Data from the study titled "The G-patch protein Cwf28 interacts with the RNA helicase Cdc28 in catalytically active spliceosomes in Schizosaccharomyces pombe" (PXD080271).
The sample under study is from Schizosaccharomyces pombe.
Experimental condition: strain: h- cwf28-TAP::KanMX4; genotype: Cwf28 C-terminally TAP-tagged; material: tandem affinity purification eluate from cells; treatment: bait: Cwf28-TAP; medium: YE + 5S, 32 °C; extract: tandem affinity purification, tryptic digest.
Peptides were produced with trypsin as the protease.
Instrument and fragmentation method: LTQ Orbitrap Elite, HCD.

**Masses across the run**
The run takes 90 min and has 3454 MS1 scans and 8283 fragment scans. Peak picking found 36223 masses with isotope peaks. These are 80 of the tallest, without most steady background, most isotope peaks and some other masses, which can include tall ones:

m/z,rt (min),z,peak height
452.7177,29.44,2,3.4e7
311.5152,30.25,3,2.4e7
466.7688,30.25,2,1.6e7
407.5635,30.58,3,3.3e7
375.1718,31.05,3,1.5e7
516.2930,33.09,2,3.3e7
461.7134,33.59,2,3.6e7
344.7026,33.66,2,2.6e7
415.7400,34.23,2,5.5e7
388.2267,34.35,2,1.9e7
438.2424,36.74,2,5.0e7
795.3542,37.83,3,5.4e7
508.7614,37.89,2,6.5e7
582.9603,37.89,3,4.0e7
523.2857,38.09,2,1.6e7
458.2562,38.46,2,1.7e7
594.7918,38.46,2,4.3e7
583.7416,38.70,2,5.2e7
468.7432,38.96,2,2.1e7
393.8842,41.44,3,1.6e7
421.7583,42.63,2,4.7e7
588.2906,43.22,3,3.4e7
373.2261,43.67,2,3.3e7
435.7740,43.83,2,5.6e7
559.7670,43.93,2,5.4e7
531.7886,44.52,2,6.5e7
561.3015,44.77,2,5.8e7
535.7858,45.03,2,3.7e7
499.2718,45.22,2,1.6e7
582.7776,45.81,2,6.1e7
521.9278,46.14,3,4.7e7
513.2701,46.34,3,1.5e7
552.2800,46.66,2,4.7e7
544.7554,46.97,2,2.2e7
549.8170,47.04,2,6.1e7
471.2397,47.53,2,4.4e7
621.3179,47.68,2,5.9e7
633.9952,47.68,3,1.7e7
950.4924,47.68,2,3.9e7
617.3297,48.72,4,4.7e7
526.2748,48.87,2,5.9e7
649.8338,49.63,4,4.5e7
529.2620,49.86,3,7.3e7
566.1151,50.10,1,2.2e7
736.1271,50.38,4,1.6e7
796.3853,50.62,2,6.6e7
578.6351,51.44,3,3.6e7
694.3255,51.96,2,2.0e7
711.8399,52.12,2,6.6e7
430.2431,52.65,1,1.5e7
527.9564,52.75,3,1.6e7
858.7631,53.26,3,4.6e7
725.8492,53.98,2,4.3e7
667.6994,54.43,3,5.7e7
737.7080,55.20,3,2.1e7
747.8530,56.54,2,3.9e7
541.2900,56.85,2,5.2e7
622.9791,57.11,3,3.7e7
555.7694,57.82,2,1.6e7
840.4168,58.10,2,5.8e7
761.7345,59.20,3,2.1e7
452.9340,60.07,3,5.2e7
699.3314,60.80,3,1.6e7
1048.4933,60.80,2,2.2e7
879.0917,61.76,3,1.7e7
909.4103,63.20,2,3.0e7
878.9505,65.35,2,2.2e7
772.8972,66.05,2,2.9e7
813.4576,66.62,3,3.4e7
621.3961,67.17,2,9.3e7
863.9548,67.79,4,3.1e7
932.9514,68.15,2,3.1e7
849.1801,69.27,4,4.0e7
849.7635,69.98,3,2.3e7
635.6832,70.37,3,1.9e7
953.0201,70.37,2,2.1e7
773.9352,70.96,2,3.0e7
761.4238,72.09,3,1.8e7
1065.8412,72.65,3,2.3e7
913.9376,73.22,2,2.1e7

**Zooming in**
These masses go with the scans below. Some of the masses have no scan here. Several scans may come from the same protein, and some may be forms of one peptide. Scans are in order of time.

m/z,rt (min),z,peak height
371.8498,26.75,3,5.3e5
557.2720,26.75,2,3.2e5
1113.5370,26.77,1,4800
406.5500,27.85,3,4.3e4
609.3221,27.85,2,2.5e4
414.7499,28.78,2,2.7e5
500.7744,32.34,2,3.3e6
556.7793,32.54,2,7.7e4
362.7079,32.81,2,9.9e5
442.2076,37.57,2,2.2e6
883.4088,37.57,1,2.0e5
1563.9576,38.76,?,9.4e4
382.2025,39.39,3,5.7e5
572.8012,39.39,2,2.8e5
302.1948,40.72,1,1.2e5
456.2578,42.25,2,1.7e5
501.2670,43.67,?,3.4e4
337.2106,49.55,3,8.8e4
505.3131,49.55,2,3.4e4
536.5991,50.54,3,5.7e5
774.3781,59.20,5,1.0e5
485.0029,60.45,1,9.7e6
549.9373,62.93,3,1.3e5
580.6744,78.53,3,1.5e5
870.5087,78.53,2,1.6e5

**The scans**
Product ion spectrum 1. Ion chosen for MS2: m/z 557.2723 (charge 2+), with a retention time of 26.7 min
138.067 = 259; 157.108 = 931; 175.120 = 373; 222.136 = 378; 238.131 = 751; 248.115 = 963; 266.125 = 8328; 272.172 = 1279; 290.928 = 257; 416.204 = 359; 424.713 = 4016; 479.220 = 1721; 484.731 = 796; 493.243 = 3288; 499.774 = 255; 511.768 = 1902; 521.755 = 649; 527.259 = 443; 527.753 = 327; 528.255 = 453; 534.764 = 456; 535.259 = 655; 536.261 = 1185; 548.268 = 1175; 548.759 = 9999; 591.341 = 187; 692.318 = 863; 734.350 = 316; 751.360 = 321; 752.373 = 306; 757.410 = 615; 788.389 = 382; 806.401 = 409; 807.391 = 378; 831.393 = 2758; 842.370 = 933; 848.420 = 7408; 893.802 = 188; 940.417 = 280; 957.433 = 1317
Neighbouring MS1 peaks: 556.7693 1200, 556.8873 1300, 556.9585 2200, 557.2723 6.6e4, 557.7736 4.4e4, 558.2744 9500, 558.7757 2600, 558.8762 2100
Sequence: AGHPC[Carbamidomethyl]YRPR
P(correct): 99%
Could also be: -
Ion assignments:
175.120	y1
272.172	y2
591.341	y4
751.360	y5
848.420	y6
424.713	y6++
493.243	y7++
521.755	y8++
266.125	b3
842.370	b7
157.108	y1-H2O
831.393	y6-NH3
416.204	y6-NH3++
484.731	y7-NH3++
248.115	b3-H2O
238.131	a3
548.268	precursor-H2O++
548.759	precursor-NH3++

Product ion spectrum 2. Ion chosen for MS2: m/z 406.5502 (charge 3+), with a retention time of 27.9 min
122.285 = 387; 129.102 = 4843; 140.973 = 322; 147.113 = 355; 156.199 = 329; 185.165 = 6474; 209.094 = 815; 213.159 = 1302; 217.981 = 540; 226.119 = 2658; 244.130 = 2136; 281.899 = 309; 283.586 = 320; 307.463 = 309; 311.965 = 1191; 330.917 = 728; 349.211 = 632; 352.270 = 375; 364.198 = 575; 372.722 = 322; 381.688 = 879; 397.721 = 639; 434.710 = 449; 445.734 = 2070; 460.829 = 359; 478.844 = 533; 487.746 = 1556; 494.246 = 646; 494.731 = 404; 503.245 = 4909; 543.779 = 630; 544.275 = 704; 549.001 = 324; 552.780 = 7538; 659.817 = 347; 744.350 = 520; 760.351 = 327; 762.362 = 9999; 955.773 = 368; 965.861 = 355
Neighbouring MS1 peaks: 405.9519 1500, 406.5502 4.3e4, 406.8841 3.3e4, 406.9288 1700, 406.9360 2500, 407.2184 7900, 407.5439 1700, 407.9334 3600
Sequence: LVDKPSNDTTK
P(correct): 99%
Could also be: -
Ion assignments:
147.113	y1
349.211	y3
762.362	y7
381.688	y7++
445.734	y8++
503.245	y9++
552.780	y10++
213.159	b2
129.102	y1-H2O
744.350	y7-H2O
494.246	y9-H2O++
494.731	y9-NH3++
543.779	y10-H2O++
544.275	y10-NH3++
185.165	a2
244.130	int DK

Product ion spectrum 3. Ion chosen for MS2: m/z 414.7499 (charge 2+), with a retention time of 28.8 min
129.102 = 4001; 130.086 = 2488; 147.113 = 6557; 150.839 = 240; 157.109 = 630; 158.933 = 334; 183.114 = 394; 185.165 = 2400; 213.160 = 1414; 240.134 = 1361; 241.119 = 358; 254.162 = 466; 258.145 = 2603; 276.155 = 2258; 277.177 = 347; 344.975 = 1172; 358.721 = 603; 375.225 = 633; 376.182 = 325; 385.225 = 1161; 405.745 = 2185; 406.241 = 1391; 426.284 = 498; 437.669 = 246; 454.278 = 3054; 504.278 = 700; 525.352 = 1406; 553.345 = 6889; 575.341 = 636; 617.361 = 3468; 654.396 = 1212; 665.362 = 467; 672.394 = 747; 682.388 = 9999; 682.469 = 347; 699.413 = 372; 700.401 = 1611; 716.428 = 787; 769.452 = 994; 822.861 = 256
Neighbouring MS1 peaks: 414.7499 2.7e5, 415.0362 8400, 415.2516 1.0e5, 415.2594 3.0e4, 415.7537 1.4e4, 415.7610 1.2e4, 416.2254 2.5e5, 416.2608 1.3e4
Sequence: RPSIVEK
P(correct): 99%
Could also be: -
Ion assignments:
147.113	y1
276.155	y2
375.225	y3
575.341	y5
672.394	y6
254.162	b2
454.278	b4
553.345	b5
277.177	b5++
682.388	b6
129.102	y1-H2O
130.086	y1-NH3
258.145	y2-H2O
665.362	b6-NH3
426.284	a4
525.352	a5
654.396	a6
405.745	precursor-H2O++
406.241	precursor-NH3++
185.165	int IV-CO
213.160	int IV

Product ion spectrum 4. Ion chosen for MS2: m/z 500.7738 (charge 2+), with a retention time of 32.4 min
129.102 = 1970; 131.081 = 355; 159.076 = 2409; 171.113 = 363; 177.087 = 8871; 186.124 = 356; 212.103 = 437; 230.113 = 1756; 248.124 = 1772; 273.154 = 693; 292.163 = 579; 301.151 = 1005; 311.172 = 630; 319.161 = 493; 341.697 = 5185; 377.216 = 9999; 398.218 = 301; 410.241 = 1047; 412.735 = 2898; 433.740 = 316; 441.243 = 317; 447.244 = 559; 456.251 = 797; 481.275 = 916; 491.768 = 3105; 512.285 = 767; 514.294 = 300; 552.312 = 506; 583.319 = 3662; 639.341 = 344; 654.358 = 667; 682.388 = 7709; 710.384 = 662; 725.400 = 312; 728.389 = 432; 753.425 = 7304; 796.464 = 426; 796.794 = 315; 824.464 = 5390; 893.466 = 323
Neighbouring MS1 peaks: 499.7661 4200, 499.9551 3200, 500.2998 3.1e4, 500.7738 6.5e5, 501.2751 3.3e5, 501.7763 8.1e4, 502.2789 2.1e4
Sequence: SGKPAAAVAASA
P(correct): 99%
Could also be: -
Ion assignments:
177.087	y2
248.124	y3
319.161	y4
728.389	y9
273.154	b3
441.243	b5
512.285	b6
583.319	b7
292.163	b7++
682.388	b8
341.697	b8++
753.425	b9
377.216	b9++
824.464	b10
412.735	b10++
456.251	b11++
159.076	y2-H2O
230.113	y3-H2O
301.151	y4-H2O
710.384	y9-H2O
447.244	b11-H2O++
796.464	a10
491.768	precursor-H2O++
171.113	int AV
186.124	int GK
311.172	int PAAA
410.241	int PAAAV
481.275	int PAAAVA

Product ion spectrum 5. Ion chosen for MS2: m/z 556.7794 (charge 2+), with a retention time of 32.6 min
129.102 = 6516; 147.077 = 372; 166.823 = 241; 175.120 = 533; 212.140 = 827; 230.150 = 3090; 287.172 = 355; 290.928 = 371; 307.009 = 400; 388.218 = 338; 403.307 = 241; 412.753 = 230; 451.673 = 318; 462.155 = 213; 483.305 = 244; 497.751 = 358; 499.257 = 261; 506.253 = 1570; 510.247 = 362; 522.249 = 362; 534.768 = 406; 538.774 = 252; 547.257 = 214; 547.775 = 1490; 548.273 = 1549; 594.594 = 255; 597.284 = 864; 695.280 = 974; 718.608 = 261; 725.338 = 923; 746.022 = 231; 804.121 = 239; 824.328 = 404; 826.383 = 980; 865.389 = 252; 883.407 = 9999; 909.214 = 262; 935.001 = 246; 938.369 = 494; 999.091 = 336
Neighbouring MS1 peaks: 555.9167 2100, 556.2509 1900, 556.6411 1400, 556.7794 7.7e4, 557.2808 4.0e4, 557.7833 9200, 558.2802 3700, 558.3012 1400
Sequence: TKGTQSFGMR
P(correct): 99%
Could also be: -
Ion assignments:
175.120	y1
510.247	y4
597.284	y5
725.338	y6
826.383	y7
883.407	y8
506.253	y9++
230.150	b2
287.172	b3
388.218	b4
865.389	y8-H2O
212.140	b2-H2O
499.257	b5-NH3
547.775	precursor-H2O++
548.273	precursor-NH3++

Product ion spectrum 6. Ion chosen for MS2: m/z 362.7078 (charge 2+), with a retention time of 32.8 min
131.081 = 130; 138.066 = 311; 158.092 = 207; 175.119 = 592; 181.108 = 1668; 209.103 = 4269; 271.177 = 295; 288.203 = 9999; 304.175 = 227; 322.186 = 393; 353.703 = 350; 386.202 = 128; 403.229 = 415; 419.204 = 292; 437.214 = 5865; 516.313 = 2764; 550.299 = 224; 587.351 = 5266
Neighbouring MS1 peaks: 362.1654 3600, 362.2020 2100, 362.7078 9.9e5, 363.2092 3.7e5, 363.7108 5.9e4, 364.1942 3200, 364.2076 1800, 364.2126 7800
Sequence: HAQAVAK
P(correct): 25%
Could also be: -
Ion assignments:
516.313	y5
587.351	y6
209.103	b2
181.108	a2
353.703	precursor-H2O++

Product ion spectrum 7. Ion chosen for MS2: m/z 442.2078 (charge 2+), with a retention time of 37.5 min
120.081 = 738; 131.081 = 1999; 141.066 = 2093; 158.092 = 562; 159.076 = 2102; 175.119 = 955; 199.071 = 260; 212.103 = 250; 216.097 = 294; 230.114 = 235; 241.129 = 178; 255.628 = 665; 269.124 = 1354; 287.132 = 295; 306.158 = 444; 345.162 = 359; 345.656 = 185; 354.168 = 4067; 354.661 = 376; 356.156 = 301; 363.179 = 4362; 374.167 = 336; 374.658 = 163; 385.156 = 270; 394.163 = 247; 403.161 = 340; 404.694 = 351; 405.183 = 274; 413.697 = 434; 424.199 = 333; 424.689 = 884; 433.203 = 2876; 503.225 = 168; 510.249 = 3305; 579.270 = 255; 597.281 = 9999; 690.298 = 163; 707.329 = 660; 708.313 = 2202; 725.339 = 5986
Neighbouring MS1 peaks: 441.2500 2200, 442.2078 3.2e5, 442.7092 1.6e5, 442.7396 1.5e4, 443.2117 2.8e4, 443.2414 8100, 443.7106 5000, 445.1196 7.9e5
Relative to scan 5, the neutral mass is about 229.14 Da lighter. Recurring here: scan 5's y1, y4, y5 and y6. Shifted by that mass: scan 5's b4 to 159.076 (b2 here).
Sequence: GTQSFGMR
P(correct): 99%
Could also be: -
Ion assignments:
175.119	y1
306.158	y2
363.179	y3
510.249	y4
255.628	y4++
597.281	y5
725.339	y6
413.697	y7++
159.076	b2
287.132	b3
374.167	b4
158.092	y1-NH3
579.270	y5-H2O
707.329	y6-H2O
708.313	y6-NH3
354.168	y6-H2O++
354.661	y6-NH3++
404.694	y7-H2O++
405.183	y7-NH3++
141.066	b2-H2O
269.124	b3-H2O
356.156	b4-H2O
503.225	b5-H2O
131.081	a2
433.203	precursor-H2O++
212.103	int TQ-H2O
216.097	int QS
230.114	int TQ
120.081	Imm-F

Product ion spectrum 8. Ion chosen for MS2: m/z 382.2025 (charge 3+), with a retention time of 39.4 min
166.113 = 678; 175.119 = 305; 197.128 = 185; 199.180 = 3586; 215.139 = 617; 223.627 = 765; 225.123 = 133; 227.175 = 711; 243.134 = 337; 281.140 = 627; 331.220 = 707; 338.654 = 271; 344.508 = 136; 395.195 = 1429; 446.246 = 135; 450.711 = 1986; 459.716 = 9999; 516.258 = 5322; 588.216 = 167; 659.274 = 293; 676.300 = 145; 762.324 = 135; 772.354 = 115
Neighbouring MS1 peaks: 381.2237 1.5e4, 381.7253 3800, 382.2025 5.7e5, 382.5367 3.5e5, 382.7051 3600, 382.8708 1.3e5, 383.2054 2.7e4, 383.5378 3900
Sequence: LIEIDDDRR
P(correct): 99%
Could also be: -
Ion assignments:
175.119	y1
331.220	y2
166.113	y2++
446.246	y3
223.627	y3++
281.140	y4++
676.300	y5
338.654	y5++
395.195	y6++
459.716	y7++
516.258	y8++
344.508	y8+++
227.175	b2
659.274	y5-NH3
772.354	y6-NH3
450.711	y7-H2O++
199.180	a2
215.139	int IE-CO
225.123	int IE-H2O
243.134	int IE

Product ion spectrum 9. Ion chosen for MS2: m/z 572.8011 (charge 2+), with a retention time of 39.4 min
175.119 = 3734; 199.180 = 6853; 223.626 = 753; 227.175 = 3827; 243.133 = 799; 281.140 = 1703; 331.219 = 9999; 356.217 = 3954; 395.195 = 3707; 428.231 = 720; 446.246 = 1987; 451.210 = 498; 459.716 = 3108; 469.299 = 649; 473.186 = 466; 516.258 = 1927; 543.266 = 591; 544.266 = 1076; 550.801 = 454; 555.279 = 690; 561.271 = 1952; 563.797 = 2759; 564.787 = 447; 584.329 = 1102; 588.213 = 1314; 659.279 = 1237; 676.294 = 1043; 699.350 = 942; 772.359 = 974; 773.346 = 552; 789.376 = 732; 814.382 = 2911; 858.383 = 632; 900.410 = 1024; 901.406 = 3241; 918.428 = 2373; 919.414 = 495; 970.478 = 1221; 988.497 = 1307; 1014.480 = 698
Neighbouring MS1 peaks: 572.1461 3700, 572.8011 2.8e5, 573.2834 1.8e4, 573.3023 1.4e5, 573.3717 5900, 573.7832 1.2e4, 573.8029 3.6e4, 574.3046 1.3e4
Same neutral mass as scan 8, in a different charge state and at about the same time. Shared peaks include that scan's y1, y2, y3, y4++, y5, y6++, y7++ and y8++.
Sequence: LIEIDDDRR
P(correct): 99%
Could also be: -
Ion assignments:
175.119	y1
331.219	y2
446.246	y3
561.271	y4
281.140	y4++
676.294	y5
789.376	y6
395.195	y6++
918.428	y7
459.716	y7++
516.258	y8++
227.175	b2
356.217	b3
469.299	b4
584.329	b5
699.350	b6
814.382	b7
970.478	b8
428.231	y3-H2O
543.266	y4-H2O
659.279	y5-NH3
772.359	y6-NH3
900.410	y7-H2O
901.406	y7-NH3
1014.480	y8-NH3
199.180	a2
563.797	precursor-H2O++
243.133	int IE
473.186	int EIDD

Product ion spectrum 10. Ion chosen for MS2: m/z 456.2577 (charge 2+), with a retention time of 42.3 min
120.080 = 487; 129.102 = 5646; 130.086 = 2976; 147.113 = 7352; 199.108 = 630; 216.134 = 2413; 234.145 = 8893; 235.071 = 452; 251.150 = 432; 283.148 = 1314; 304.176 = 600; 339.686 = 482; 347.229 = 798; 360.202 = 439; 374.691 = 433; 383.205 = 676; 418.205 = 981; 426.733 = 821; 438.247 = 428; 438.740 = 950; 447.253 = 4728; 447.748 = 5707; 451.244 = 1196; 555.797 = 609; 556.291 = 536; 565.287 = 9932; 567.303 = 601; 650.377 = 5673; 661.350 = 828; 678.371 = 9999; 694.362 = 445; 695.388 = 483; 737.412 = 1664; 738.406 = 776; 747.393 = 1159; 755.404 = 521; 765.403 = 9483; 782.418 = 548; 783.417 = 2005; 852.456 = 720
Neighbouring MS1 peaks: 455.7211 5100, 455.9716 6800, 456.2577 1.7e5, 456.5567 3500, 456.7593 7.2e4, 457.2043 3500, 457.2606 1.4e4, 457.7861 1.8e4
Sequence: RFFNLSK
P(correct): 99%
Could also be: -
Ion assignments:
147.113	y1
234.145	y2
347.229	y3
755.404	y6
304.176	b2
451.244	b3
565.287	b4
283.148	b4++
678.371	b5
339.686	b5++
765.403	b6
383.205	b6++
129.102	y1-H2O
130.086	y1-NH3
216.134	y2-H2O
661.350	b5-NH3
747.393	b6-H2O
374.691	b6-NH3++
650.377	a5
737.412	a6
447.253	precursor-H2O++
447.748	precursor-NH3++
120.080	Imm-F

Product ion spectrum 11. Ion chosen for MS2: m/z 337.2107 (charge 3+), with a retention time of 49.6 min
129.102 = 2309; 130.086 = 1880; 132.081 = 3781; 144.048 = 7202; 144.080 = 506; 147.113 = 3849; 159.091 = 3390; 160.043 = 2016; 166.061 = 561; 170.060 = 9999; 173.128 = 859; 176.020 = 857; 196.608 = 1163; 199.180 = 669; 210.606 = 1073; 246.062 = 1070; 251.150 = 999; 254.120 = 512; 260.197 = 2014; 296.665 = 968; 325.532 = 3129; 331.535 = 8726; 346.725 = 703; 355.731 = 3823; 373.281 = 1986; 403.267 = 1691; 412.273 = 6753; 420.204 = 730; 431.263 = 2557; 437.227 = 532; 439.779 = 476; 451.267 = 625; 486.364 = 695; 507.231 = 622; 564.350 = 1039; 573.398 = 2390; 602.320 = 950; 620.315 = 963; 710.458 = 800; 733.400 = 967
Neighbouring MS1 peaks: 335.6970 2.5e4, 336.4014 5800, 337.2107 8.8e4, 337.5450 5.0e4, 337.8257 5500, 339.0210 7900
Sequence: WIHSLLIK
P(correct): 99%
Could also be: -
Ion assignments:
147.113	y1
260.197	y2
373.281	y3
486.364	y4
573.398	y5
710.458	y6
355.731	y6++
412.273	y7++
437.227	b3
129.102	y1-H2O
130.086	y1-NH3
346.725	y6-H2O++
403.267	y7-H2O++
331.535	precursor-NH3+++
251.150	int IH
451.267	int IHSL
159.091	Imm-W

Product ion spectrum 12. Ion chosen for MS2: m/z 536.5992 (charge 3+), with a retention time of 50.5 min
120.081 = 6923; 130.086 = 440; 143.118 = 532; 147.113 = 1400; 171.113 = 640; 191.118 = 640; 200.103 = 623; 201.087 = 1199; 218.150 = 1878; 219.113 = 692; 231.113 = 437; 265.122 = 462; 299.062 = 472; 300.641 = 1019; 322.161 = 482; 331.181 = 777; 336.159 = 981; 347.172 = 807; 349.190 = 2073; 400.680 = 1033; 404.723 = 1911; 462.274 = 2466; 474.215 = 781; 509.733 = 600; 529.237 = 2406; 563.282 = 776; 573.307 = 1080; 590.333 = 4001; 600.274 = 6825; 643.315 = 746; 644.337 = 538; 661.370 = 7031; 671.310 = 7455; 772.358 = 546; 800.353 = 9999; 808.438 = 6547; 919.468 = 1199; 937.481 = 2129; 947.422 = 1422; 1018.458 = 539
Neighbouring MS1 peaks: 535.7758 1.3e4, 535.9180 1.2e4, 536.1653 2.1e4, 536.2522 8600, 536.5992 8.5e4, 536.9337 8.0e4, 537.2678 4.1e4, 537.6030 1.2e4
Sequence: NREEAAEFAQLMAK
P(correct): 99%
Could also be: -
Ion assignments:
147.113	y1
218.150	y2
349.190	y3
462.274	y4
590.333	y5
661.370	y6
808.438	y7
404.723	y7++
937.481	y8
529.237	b4
265.122	b4++
600.274	b5
300.641	b5++
671.310	b6
336.159	b6++
800.353	b7
400.680	b7++
947.422	b8
474.215	b8++
1018.458	b9
509.733	b9++
130.086	y1-NH3
331.181	y3-H2O
573.307	y5-NH3
644.337	y6-NH3
919.468	y8-H2O
643.315	a6
772.358	a7
191.118	int FA-CO
200.103	int AQ
201.087	int EA
219.113	int FA
347.172	int FAQ
120.081	Imm-F

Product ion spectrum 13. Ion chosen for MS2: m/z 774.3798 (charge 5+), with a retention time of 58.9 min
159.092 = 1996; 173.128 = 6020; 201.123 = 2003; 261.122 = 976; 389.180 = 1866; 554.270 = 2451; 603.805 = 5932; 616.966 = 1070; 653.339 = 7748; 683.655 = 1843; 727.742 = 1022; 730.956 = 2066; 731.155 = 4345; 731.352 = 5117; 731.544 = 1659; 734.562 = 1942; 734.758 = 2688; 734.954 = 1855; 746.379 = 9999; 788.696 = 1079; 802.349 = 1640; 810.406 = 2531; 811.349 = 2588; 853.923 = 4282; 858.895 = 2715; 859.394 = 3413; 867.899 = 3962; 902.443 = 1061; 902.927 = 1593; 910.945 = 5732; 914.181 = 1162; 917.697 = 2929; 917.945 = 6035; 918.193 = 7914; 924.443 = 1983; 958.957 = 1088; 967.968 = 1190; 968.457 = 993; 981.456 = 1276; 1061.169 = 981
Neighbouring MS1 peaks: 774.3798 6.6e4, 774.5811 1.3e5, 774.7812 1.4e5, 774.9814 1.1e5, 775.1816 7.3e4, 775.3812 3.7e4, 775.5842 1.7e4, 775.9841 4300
Sequence: unassigned

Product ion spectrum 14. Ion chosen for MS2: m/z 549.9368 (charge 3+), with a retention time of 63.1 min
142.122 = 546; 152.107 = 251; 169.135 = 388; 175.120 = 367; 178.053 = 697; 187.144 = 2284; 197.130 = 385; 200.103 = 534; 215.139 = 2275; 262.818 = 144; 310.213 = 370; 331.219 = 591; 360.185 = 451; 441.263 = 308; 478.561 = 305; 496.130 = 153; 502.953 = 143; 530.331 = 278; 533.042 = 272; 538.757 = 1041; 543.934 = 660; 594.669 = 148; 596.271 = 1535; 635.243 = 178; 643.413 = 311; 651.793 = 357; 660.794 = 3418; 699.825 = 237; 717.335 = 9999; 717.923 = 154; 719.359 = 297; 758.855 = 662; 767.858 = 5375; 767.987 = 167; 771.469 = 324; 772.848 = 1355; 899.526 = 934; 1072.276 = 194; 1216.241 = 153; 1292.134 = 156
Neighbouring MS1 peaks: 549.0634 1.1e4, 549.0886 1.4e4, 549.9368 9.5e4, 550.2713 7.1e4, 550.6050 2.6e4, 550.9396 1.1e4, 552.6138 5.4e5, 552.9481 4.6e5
Sequence: none found

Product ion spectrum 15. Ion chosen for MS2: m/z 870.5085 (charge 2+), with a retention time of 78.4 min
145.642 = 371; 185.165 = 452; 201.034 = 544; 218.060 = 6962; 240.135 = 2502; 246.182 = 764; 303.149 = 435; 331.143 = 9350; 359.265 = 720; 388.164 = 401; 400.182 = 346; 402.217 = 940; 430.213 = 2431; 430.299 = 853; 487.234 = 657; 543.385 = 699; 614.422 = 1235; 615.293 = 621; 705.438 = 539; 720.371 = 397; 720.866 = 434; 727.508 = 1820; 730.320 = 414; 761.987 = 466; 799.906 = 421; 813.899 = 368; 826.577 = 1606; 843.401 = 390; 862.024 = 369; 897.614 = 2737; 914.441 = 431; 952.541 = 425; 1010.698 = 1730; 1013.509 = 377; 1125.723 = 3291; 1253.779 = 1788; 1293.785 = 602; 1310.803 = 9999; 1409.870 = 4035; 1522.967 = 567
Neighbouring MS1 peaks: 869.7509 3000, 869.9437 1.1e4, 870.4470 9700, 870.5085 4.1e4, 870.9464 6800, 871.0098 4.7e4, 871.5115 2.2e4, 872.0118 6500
Sequence: GC[Carbamidomethyl]IVGQDLAVLALAIVK
P(correct): 99%
Could also be: -
Ion assignments:
246.182	y2
359.265	y3
430.299	y4
543.385	y5
614.422	y6
727.508	y7
826.577	y8
897.614	y9
1010.698	y10
1125.723	y11
1253.779	y12
1310.803	y13
1409.870	y14
705.438	y14++
1522.967	y15
761.987	y15++
218.060	b2
331.143	b3
430.213	b4
487.234	b5
615.293	b6
730.320	b7
843.401	b8
914.441	b9
1013.509	b10
1293.785	y13-NH3
303.149	a3
402.217	a4
400.182	int VGQD

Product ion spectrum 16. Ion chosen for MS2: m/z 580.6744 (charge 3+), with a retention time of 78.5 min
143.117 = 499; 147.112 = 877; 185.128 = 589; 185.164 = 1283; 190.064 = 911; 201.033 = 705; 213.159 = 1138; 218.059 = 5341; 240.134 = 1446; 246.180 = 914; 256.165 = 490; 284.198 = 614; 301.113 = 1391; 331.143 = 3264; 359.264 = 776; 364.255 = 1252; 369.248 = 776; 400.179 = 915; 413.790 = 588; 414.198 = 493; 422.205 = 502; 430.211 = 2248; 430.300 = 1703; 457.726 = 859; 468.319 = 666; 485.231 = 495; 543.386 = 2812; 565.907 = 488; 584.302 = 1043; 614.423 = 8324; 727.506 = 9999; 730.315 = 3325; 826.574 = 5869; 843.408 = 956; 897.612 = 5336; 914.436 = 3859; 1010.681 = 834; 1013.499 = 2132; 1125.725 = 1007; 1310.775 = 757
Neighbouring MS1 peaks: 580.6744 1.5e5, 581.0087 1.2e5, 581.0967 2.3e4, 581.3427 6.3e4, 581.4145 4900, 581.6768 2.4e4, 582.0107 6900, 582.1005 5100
The same neutral mass as scan 15, in a different charge state and at about the same time. Shared peaks include scan 15's y3, y4, y5, y6, y7, y8, y9 and y11.
Sequence: GC[Carbamidomethyl]IVGQDLAVLALAIVK
P(correct): 99%
Could also be: -
Ion assignments:
147.112	y1
246.180	y2
359.264	y3
430.300	y4
543.386	y5
614.423	y6
727.506	y7
364.255	y7++
826.574	y8
413.790	y8++
897.612	y9
1125.725	y11
218.059	b2
331.143	b3
430.211	b4
730.315	b7
843.408	b8
914.436	b9
1013.499	b10
190.064	a2
185.128	int LA
185.164	int IV-CO
213.159	int IV
256.165	int ALA
284.198	int LAV
301.113	int GQD
369.248	int LALA
400.179	int VGQD
414.198	int GQDL

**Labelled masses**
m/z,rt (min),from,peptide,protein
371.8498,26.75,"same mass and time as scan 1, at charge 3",AGHPC[Carbamidomethyl]YRPR,rps602 (or a close relative)
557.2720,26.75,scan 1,AGHPC[Carbamidomethyl]YRPR,rps602 (or a close relative)
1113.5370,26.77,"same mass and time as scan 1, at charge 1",AGHPC[Carbamidomethyl]YRPR,rps602 (or a close relative)
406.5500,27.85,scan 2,LVDKPSNDTTK,hob3
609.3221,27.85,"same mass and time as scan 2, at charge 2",LVDKPSNDTTK,hob3
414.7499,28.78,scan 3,RPSIVEK,cwf11
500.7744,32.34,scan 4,SGKPAAAVAASA,rpl3702
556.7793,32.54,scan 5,TKGTQSFGMR,rpl3702 (or a close relative)
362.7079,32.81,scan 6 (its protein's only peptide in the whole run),HAQAVAK (only a guess),"atp7, if the peptide is right (rests on one peptide)"
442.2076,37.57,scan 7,GTQSFGMR,rpl3702 (or a close relative)
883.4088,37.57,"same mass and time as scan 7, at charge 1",GTQSFGMR,rpl3702 (or a close relative)
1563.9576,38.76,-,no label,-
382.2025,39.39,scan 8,LIEIDDDRR,rps602 (or a close relative)
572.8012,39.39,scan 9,LIEIDDDRR,rps602 (or a close relative)
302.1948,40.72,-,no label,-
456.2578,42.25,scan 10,RFFNLSK,rps602 (or a close relative)
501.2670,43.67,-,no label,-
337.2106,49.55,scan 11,WIHSLLIK,cwf11
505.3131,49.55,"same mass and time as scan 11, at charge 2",WIHSLLIK,cwf11
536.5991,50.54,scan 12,NREEAAEFAQLMAK,rps602 (or a close relative)
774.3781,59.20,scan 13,no label,-
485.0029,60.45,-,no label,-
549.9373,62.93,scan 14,no label,-
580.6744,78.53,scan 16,GC[Carbamidomethyl]IVGQDLAVLALAIVK,rps602
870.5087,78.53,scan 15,GC[Carbamidomethyl]IVGQDLAVLALAIVK,rps602

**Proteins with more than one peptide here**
- Scans 1, 8, 9, 10, 12, 15 and 16: 5 peptides of Small ribosomal subunit protein eS6B (rps602, Q9C0Z7). These scans cover residues 15-23, 79-87, 99-115, 143-149 and 204-217 of its 239 residues. 4 of the peptides could also come from a close relative.
- Scans 3 and 11: 2 peptides of Pre-mRNA-splicing factor cwf11 (cwf11, O94508). These scans cover residues 182-188 and 198-205 of its 1284 residues.
- Scans 4, 5 and 7: 3 peptides of Large ribosomal subunit protein eL37B (rpl3702, P05733). These scans cover residues 2-11 and 80-91 of its 91 residues. 2 of the peptides could also come from a close relative.